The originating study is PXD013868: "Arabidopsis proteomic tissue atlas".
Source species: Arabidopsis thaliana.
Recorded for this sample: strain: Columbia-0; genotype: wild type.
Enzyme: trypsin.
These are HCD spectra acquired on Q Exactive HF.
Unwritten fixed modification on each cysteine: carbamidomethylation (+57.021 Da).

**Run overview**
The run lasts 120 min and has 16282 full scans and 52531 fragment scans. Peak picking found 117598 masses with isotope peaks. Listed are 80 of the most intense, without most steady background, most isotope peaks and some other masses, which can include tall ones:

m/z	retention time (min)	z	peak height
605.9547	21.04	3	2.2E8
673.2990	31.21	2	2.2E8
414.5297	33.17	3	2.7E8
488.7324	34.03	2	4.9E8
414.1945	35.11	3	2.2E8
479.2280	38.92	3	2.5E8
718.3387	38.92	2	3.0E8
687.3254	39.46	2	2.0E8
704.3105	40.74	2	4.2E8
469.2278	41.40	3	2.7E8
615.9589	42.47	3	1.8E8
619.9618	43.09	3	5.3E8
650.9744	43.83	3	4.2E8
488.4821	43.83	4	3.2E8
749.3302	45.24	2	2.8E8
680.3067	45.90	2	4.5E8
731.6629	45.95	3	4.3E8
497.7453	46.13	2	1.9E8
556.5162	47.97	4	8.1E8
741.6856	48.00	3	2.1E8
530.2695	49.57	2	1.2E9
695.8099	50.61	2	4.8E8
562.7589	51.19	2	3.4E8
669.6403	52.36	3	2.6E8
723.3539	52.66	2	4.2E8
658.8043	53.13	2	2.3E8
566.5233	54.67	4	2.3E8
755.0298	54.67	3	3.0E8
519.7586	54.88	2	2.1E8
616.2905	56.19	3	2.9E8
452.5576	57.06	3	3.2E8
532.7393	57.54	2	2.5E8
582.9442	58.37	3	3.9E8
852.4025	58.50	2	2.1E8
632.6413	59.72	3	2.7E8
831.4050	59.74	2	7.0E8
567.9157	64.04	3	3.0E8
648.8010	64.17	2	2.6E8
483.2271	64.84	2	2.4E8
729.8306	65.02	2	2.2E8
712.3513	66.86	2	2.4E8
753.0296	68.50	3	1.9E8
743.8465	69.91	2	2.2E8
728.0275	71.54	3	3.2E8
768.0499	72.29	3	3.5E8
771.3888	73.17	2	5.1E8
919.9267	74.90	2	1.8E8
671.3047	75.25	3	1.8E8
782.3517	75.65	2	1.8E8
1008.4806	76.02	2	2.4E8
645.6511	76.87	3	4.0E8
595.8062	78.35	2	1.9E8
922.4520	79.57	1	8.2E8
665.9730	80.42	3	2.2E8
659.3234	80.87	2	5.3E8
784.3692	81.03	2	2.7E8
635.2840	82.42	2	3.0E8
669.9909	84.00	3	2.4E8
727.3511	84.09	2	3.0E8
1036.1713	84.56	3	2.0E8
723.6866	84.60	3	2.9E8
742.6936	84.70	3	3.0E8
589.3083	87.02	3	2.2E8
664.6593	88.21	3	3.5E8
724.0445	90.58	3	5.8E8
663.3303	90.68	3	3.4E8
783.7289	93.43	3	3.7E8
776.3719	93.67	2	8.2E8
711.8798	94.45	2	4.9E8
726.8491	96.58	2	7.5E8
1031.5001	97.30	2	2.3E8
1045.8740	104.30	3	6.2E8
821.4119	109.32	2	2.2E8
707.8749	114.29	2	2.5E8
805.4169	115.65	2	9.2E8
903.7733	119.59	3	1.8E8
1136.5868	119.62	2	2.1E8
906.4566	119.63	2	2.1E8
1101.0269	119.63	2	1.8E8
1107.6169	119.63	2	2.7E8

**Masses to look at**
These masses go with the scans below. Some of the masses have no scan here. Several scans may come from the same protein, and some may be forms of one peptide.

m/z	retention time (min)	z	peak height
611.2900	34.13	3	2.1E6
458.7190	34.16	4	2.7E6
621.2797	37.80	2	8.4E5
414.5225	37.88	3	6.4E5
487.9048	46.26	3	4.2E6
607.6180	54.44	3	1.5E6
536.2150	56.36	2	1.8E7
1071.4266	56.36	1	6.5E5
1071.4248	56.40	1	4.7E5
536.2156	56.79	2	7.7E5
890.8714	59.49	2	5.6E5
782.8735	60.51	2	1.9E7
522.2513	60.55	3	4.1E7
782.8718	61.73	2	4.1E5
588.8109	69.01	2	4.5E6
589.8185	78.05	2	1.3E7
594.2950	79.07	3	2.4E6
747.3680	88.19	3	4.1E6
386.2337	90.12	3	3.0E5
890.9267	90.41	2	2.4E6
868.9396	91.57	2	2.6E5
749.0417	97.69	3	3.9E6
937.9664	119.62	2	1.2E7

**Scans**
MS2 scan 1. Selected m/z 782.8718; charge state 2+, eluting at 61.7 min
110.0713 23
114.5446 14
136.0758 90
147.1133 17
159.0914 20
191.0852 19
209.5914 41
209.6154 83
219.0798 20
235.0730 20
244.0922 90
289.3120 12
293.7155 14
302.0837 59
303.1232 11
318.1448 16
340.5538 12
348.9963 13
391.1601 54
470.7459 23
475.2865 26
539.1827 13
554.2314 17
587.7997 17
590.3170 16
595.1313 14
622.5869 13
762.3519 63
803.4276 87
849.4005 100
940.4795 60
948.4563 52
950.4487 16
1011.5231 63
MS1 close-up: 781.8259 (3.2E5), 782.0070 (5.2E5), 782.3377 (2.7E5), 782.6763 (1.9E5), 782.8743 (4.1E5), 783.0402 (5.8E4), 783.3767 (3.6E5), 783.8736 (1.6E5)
Sequence: DQFYAHGEIESIR
Chance of being right: 0.90
From: Zinc finger CCCH domain-containing protein 4 (At1g07360, Q9LNV5) (or a close relative)
Identified fragments: 803.4276 = y7, 940.4795 = y8, 470.7459 = y8^2, 1011.5231 = y9, 587.7997 = y10^2, 244.0922 = b2, 391.1601 = b3, 554.2314 = b4, 110.0713 = immonium H, 136.0758 = immonium Y

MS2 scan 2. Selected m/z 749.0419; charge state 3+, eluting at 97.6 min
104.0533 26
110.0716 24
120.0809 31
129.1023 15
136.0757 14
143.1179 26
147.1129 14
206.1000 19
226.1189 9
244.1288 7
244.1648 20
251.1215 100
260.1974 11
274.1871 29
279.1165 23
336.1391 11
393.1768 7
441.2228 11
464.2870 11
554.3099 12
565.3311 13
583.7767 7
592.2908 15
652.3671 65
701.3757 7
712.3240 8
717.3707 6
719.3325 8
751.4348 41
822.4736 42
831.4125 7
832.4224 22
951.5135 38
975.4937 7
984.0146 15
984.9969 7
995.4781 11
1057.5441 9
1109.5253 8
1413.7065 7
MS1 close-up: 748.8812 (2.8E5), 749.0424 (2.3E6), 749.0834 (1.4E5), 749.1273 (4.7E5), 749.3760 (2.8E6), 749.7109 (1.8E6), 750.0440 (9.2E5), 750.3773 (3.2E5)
Sequence: MFGFVHLYNGQEAVSTGFIK
Chance of being right: 0.99
From: Pyruvate dehydrogenase E1 component subunit alpha-3, chloroplastic (PDH-E1 ALPHA, O24457)
Identified fragments: 147.1129 = y1, 260.1974 = y2, 464.2870 = y4, 565.3311 = y5, 652.3671 = y6, 751.4348 = y7, 822.4736 = y8, 951.5135 = y9, 1413.7065 = y13, 984.0146 = y18^2, 1057.5441 = y19^2, 279.1165 = b2, 336.1391 = b3, 719.3325 = b6, 832.4224 = b7, 995.4781 = b8, 1109.5253 = b9, 583.7767 = b10^2, 712.3240 = b12^2, 129.1023 = y1-18, 975.4937 = y18-17^2, 251.1215 = a2, 393.1768 = internal-STGF, 441.2228 = internal-GFVH, 104.0533 = immonium M, 110.0716 = immonium H, 120.0809 = immonium F, 136.0757 = immonium Y

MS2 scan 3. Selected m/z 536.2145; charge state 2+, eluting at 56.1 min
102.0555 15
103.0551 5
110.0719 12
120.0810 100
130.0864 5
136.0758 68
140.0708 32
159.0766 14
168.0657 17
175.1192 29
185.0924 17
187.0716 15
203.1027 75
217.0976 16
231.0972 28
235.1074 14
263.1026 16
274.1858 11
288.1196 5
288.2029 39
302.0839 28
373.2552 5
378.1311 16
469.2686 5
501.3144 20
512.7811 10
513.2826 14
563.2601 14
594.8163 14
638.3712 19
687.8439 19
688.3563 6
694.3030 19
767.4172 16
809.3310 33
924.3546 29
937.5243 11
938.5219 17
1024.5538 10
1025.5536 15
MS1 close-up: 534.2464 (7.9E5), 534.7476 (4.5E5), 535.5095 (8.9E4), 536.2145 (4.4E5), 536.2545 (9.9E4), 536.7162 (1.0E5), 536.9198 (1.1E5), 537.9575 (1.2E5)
Sequence: FDDMCDLR
Chance of being right: 0.99
From: Uncharacterized protein F12P21.4 (F12P21.4, Q9C756)
Identified fragments: 175.1192 = y1, 288.2029 = y2, 563.2601 = y4, 694.3030 = y5, 809.3310 = y6, 924.3546 = y7, 263.1026 = b2, 378.1311 = b3, 235.1074 = a2, 120.0810 = immonium F

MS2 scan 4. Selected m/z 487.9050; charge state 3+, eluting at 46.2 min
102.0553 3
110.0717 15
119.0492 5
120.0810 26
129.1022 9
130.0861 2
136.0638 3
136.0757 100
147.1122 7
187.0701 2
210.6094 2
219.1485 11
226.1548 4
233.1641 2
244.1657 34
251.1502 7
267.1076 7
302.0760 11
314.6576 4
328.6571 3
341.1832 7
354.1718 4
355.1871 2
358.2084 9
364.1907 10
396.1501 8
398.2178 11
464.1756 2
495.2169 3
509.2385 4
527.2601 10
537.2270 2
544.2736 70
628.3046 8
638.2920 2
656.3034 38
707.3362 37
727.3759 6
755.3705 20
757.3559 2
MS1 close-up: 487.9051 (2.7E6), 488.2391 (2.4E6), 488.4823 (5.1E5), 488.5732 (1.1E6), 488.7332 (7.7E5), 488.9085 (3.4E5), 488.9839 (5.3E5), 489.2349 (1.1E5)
Sequence: FLHEEVYGENPK
Chance of being right: 0.99
From: F-box protein At3g54460 (At3g54460, Q9M1I1)
Identified fragments: 147.1122 = y1, 244.1657 = y2, 358.2084 = y3, 544.2736 = y5, 707.3362 = y6, 354.1718 = y6^2, 398.2178 = b3, 527.2601 = b4, 656.3034 = b5, 328.6571 = b5^2, 755.3705 = b6, 129.1022 = y1-18, 130.0861 = y1-17, 226.1548 = y2-18, 341.1832 = y3-17, 638.2920 = b5-18, 233.1641 = a2, 628.3046 = a5, 727.3759 = a6, 187.0701 = internal-GE, 251.1502 = internal-LH, 267.1076 = internal-HE, 396.1501 = internal-HEE, 464.1756 = internal-YGEN, 495.2169 = internal-HEEV, 509.2385 = internal-LHEE, 102.0553 = immonium E, 110.0717 = immonium H, 120.0810 = immonium F, 136.0757 = immonium Y

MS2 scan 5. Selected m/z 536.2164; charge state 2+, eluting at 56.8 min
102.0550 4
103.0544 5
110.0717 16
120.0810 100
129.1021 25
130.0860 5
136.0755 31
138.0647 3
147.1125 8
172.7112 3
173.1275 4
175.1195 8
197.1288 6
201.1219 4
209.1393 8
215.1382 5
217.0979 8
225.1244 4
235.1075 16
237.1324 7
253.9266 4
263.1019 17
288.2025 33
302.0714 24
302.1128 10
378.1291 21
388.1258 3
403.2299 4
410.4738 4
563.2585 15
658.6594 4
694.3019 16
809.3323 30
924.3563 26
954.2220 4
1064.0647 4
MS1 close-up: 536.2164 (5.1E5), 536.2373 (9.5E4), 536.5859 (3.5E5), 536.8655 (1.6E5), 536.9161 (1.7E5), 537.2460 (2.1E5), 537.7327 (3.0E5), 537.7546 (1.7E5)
Same precursor as scan 3. Recurring here: that scan's b2, b3, y1, y2, y4, y5, y6 and y7.
Sequence: FDDMCDLR
Chance of being right: 0.99
From: Uncharacterized protein F12P21.4 (F12P21.4, Q9C756)
Identified fragments: 175.1195 = y1, 288.2025 = y2, 403.2299 = y3, 563.2585 = y4, 694.3019 = y5, 809.3323 = y6, 924.3563 = y7, 263.1019 = b2, 378.1291 = b3, 235.1075 = a2, 120.0810 = immonium F

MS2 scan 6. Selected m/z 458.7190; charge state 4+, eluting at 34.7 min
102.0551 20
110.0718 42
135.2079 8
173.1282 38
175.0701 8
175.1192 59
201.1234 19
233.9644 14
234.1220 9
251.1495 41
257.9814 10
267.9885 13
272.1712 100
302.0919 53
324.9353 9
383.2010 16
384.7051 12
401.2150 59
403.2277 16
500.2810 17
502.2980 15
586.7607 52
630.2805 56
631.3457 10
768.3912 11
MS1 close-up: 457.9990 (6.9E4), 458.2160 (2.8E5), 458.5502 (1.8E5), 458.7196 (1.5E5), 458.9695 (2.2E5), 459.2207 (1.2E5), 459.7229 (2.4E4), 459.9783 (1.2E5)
Sequence: LHSELHAEDGNEVEPR
Chance of being right: 0.90
From: Protein BTR1 (BTR1, Q9LZ82)
Identified fragments: 175.1192 = y1, 272.1712 = y2, 401.2150 = y3, 500.2810 = y4, 251.1495 = b2, 383.2010 = y3-18, 102.0551 = immonium E, 110.0718 = immonium H

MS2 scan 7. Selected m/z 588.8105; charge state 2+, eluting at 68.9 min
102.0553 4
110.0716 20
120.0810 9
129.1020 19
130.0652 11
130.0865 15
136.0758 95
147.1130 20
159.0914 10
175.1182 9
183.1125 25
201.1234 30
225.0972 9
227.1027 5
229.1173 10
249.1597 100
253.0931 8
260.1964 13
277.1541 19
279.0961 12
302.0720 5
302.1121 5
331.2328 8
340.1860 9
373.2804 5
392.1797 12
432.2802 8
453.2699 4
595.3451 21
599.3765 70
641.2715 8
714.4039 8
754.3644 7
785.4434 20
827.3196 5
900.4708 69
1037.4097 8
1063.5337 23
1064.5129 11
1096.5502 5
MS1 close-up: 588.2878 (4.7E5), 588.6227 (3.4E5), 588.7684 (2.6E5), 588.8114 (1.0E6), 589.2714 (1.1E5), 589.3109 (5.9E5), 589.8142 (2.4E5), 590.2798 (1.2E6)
Sequence: LYDADPELLK
Chance of being right: 0.99
From: Glucan endo-1,3-beta-glucosidase 1 (At1g11820, O65399)
Identified fragments: 147.1130 = y1, 260.1964 = y2, 373.2804 = y3, 599.3765 = y5, 714.4039 = y6, 785.4434 = y7, 900.4708 = y8, 1063.5337 = y9, 277.1541 = b2, 392.1797 = b3, 129.1020 = y1-18, 130.0865 = y1-17, 249.1597 = a2, 227.1027 = internal-PE, 279.0961 = internal-YD, 340.1860 = internal-PEL, 453.2699 = internal-PELL, 102.0553 = immonium E, 136.0758 = immonium Y
Further peaks fit a co-eluting peptide: EVVDSHSDADIYTALK/3 at m/z 588.29, with 229.1173 = b2, 331.2328 = y3, 432.2802 = y4, 595.3451 = y5, 1096.5502 = y10

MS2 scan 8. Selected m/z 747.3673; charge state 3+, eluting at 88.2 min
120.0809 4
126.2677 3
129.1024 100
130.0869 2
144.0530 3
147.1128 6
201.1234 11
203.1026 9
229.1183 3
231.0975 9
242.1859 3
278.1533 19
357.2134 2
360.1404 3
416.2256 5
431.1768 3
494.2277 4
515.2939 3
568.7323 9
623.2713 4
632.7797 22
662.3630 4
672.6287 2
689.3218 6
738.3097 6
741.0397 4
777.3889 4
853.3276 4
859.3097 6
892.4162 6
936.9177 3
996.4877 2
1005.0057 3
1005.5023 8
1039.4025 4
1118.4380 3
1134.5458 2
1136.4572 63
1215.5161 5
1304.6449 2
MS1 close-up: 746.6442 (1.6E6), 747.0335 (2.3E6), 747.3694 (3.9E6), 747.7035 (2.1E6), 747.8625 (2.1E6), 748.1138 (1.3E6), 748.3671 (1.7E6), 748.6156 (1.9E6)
Sequence: TEEAVNKYGLELDDFVSGPR picked at isotope +1
Chance of being right: 0.99
From: Protein FORGETTER 1 (FGT1, F4IF36)
Identified fragments: 416.2256 = y4, 515.2939 = y5, 662.3630 = y6, 777.3889 = y7, 892.4162 = y8, 1005.5023 = y9, 1134.5458 = y10, 1304.6449 = y12, 1005.0057 = y18^2, 231.0975 = b2, 360.1404 = b3, 431.1768 = b4, 996.4877 = y18-17^2, 203.1026 = a2, 120.0809 = immonium F

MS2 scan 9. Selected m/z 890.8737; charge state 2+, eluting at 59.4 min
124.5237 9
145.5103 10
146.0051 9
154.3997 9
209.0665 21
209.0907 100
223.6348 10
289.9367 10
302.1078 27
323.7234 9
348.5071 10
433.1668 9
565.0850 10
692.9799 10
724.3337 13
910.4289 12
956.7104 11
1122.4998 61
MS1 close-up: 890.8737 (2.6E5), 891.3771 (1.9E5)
Sequence: QDDWNPDWQSTSSSK
Chance of being right: 0.60
From: F-box protein At3g54460 (At3g54460, Q9M1I1), if the peptide is right
Identified fragments: 724.3337 = y7, 910.4289 = y8, 1122.4998 = y10

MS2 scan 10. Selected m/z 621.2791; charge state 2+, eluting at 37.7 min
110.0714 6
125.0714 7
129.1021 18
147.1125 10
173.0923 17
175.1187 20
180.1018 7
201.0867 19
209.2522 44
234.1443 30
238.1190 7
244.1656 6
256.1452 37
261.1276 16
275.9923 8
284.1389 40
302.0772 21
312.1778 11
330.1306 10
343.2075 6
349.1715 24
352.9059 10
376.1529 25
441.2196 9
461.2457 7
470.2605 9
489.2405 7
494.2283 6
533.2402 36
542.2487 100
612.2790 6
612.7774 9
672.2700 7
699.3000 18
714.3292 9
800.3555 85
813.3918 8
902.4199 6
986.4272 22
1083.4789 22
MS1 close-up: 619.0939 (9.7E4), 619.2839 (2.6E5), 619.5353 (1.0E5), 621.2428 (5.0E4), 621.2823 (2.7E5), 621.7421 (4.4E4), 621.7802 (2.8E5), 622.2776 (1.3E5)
Sequence: GTPWTEEEHR
Chance of being right: 0.99
From: At1g70000 (MYBD, O04544)
Identified fragments: 175.1187 = y1, 312.1778 = y2, 441.2196 = y3, 699.3000 = y5, 800.3555 = y6, 986.4272 = y7, 1083.4789 = y8, 542.2487 = y8^2, 533.2402 = y8-18^2, 238.1190 = b3-18, 612.2790 = precursor-18^2, 612.7774 = precursor-17^2, 256.1452 = internal-PW-28, 284.1389 = internal-PW, 110.0714 = immonium H
Further peaks fit a co-eluting peptide: AEEVVDEPEPK/2 at m/z 621.30, with 147.1125 = y1, 201.0867 = b2, 244.1656 = y2, 330.1306 = b3, 470.2605 = y4, 714.3292 = y6, 813.3918 = y7

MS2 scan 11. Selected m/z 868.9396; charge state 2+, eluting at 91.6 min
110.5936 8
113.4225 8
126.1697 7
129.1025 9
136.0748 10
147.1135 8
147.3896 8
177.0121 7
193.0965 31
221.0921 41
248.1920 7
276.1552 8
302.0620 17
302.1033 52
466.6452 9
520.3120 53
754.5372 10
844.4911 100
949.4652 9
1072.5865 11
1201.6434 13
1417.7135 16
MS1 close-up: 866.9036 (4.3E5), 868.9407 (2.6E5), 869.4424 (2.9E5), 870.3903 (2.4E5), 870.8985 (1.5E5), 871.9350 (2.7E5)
Sequence: GYVSEEDIPNLPYLK
Chance of being right: 0.99
From: Cytochrome P450 83B1 (CYP83B1, O65782)
Identified fragments: 147.1135 = y1, 520.3120 = y4, 844.4911 = y7, 1201.6434 = y10, 1417.7135 = y12, 221.0921 = b2, 129.1025 = y1-18, 193.0965 = a2, 136.0748 = immonium Y

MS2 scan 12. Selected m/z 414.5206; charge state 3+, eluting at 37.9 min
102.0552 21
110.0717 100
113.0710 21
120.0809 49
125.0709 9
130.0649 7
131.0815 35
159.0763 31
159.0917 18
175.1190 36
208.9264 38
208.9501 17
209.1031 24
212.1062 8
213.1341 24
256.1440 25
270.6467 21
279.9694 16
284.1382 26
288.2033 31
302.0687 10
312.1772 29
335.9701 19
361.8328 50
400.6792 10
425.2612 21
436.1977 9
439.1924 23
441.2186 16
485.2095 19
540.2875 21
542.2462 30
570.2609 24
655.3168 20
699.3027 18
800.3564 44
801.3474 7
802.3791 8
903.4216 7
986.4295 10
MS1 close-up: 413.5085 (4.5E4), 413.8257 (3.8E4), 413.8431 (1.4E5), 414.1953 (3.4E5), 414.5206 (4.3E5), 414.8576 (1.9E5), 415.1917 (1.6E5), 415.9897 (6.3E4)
Same neutral mass as scan 10, at another charge and at about the same time. Shared peaks include scan 10's y1, y2, y3, y5, y6, y7 and y8^2.
Sequence: GTPWTEEEHR
Chance of being right: 0.90
From: At1g70000 (MYBD, O04544)
Identified fragments: 175.1190 = y1, 312.1772 = y2, 441.2186 = y3, 570.2609 = y4, 699.3027 = y5, 800.3564 = y6, 400.6792 = y6^2, 986.4295 = y7, 542.2462 = y8^2, 361.8328 = y8^3, 159.0763 = b2, 801.3474 = b7, 212.1062 = y3-18^2, 485.2095 = y7-17^2, 131.0815 = a2, 256.1440 = internal-PW-28, 284.1382 = internal-PW, 102.0552 = immonium E, 110.0717 = immonium H, 159.0917 = immonium W
Further peaks fit a co-eluting peptide: HAETFDDHLR/3 at m/z 414.19, with 209.1031 = b2, 288.2033 = y2, 425.2612 = y3, 439.1924 = b4, 540.2875 = y4, 655.3168 = y5, 802.3791 = y6

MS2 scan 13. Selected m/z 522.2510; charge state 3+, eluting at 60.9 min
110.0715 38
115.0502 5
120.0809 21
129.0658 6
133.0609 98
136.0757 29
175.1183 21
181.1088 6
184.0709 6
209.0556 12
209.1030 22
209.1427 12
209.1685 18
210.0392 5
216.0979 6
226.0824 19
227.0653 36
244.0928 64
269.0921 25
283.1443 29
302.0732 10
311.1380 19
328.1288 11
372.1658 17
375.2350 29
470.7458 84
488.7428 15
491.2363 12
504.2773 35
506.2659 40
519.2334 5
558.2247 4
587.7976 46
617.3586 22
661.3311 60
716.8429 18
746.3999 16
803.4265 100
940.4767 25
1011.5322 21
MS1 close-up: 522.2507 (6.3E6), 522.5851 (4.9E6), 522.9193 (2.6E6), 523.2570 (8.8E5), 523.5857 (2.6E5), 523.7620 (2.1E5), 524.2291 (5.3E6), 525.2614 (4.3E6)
The same neutral mass as scan 1, at another charge. Recurring here: scan 1's b2, y7, y8, y8^2, y9 and y10^2.
Sequence: DQFYAHGEIESIR
Chance of being right: 0.99
From: Zinc finger CCCH domain-containing protein 4 (At1g07360, Q9LNV5) (or a close relative)
Identified fragments: 175.1183 = y1, 375.2350 = y3, 504.2773 = y4, 617.3586 = y5, 746.3999 = y6, 803.4265 = y7, 940.4767 = y8, 470.7458 = y8^2, 1011.5322 = y9, 506.2659 = y9^2, 587.7976 = y10^2, 661.3311 = y11^2, 244.0928 = b2, 716.8429 = y12-17^2, 226.0824 = b2-18, 227.0653 = b2-17, 216.0979 = a2, 181.1088 = internal-AH-28, 209.1030 = internal-AH, 283.1443 = internal-FY-28, 311.1380 = internal-FY, 372.1658 = internal-YAH, 519.2334 = internal-FYAH, 110.0715 = immonium H, 120.0809 = immonium F, 136.0757 = immonium Y

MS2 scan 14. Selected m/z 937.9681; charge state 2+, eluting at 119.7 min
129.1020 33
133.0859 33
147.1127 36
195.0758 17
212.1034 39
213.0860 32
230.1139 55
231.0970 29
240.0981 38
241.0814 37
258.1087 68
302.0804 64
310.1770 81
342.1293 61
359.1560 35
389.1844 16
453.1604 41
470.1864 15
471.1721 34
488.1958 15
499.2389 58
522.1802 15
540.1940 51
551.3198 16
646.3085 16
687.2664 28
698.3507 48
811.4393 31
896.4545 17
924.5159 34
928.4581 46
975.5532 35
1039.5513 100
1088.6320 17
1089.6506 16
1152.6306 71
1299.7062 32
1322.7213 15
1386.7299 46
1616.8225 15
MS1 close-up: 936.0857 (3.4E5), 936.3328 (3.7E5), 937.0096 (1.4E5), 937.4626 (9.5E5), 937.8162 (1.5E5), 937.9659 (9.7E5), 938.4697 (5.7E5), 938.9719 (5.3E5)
Sequence: QETESFIDLLM[+15.9949]QIYK picked at isotope +1
Chance of being right: 0.99
From: Cytochrome P450 83B1 (CYP83B1, O65782)
Identified fragments: 147.1127 = y1, 310.1770 = y2, 551.3198 = y4, 698.3507 = y5, 811.4393 = y6, 924.5159 = y7, 1039.5513 = y8, 1152.6306 = y9, 1299.7062 = y10, 1386.7299 = y11, 1616.8225 = y13, 258.1087 = b2, 359.1560 = b3, 488.1958 = b4, 129.1020 = y1-18, 975.5532 = y8-64, 1088.6320 = y9-64, 240.0981 = b2-18, 241.0814 = b2-17, 342.1293 = b3-17, 470.1864 = b4-18, 471.1721 = b4-17, 230.1139 = a2, 928.4581 = precursor-18^2, 213.0860 = internal-ET-18, 231.0970 = internal-ET, 389.1844 = internal-LM[+15.9949]Q

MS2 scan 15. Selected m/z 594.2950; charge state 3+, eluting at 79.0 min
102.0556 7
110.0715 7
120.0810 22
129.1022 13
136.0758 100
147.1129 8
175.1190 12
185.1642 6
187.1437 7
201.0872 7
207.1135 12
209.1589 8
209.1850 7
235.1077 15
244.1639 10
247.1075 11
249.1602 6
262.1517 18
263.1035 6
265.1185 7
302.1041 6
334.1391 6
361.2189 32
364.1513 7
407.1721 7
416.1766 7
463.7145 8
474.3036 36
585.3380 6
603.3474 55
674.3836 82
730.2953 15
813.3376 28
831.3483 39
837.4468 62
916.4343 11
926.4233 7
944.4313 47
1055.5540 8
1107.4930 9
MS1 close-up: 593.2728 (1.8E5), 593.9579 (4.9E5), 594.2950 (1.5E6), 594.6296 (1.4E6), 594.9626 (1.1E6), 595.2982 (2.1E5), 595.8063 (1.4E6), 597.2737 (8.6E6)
Sequence: EREEGETLYAELVSR
Chance of being right: 0.99
From: Uncharacterized protein AT4g13630 (F18A5.20, Q9SVP9)
Identified fragments: 175.1190 = y1, 262.1517 = y2, 361.2189 = y3, 474.3036 = y4, 603.3474 = y5, 674.3836 = y6, 837.4468 = y7, 730.2953 = b6, 831.3483 = b7, 416.1766 = b7^2, 944.4313 = b8, 1107.4930 = b9, 585.3380 = y5-18, 813.3376 = b7-18, 407.1721 = b7-18^2, 926.4233 = b8-18, 463.7145 = b8-18^2, 102.0556 = a1, 916.4343 = a8, 201.0872 = internal-AE, 207.1135 = internal-YA-28, 235.1077 = internal-YA, 364.1513 = internal-YAE, 136.0758 = immonium Y

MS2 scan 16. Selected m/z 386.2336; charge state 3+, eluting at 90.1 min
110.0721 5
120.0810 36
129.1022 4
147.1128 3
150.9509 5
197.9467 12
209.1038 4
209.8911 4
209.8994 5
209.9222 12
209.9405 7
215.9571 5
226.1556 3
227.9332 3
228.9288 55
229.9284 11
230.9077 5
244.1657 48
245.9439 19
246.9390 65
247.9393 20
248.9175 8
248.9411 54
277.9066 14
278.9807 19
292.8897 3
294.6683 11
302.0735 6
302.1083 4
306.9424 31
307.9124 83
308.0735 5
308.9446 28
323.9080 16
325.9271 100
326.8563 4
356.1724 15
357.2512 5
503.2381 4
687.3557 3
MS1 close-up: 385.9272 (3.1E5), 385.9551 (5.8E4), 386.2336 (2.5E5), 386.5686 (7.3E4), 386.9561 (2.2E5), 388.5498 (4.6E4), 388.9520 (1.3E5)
Sequence: FAHFLALLPK
Chance of being right: 0.99
From: Uncharacterized protein F12P21.4 (F12P21.4, Q9C756)
Identified fragments: 147.1128 = y1, 244.1657 = y2, 357.2512 = y3, 356.1724 = b3, 503.2381 = b4, 687.3557 = b6, 129.1022 = y1-18, 226.1556 = y2-18, 110.0721 = immonium H, 120.0810 = immonium F

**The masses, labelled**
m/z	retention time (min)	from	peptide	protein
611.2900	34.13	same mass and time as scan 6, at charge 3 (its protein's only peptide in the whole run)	LHSELHAEDGNEVEPR	BTR1 (rests on one peptide)
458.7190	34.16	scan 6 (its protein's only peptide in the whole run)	LHSELHAEDGNEVEPR	BTR1 (rests on one peptide)
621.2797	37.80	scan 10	GTPWTEEEHR	MYBD
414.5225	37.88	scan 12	GTPWTEEEHR	MYBD
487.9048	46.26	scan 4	FLHEEVYGENPK	At3g54460
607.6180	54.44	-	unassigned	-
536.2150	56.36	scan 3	FDDMCDLR	F12P21.4
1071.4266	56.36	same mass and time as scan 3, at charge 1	FDDMCDLR	F12P21.4
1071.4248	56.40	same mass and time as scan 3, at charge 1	FDDMCDLR	F12P21.4
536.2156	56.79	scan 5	FDDMCDLR	F12P21.4
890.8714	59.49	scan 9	QDDWNPDWQSTSSSK (uncertain)	At3g54460, if the peptide is right
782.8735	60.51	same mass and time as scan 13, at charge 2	DQFYAHGEIESIR	At1g07360 (or a close relative)
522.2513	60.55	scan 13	DQFYAHGEIESIR	At1g07360 (or a close relative)
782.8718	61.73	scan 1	DQFYAHGEIESIR	At1g07360 (or a close relative)
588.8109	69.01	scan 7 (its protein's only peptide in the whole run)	LYDADPELLK	At1g11820 (rests on one peptide)
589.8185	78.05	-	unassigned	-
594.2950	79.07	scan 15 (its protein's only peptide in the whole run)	EREEGETLYAELVSR	F18A5.20 (rests on one peptide)
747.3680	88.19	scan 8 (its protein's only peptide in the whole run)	TEEAVNKYGLELDDFVSGPR picked at isotope +1	FGT1 (rests on one peptide)
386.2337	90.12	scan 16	FAHFLALLPK	F12P21.4
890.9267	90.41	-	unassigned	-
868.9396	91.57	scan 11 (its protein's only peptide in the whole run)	GYVSEEDIPNLPYLK	CYP83B1 (rests on one peptide)
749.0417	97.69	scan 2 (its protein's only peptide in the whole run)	MFGFVHLYNGQEAVSTGFIK	PDH-E1 ALPHA (rests on one peptide)
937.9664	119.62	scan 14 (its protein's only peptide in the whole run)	QETESFIDLLM[+15.9949]QIYK picked at isotope +1	CYP83B1 (rests on one peptide)

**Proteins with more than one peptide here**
- Scans 3, 5 and 16: 2 peptides of Uncharacterized protein F12P21.4 (F12P21.4, Q9C756). These scans cover residues 7-14 and 231-240 of its 873 residues.
- Scans 11 and 14: 2 peptides of Cytochrome P450 83B1 (CYP83B1, O65782). These scans cover residues 262-276 and 337-351 of its 499 residues.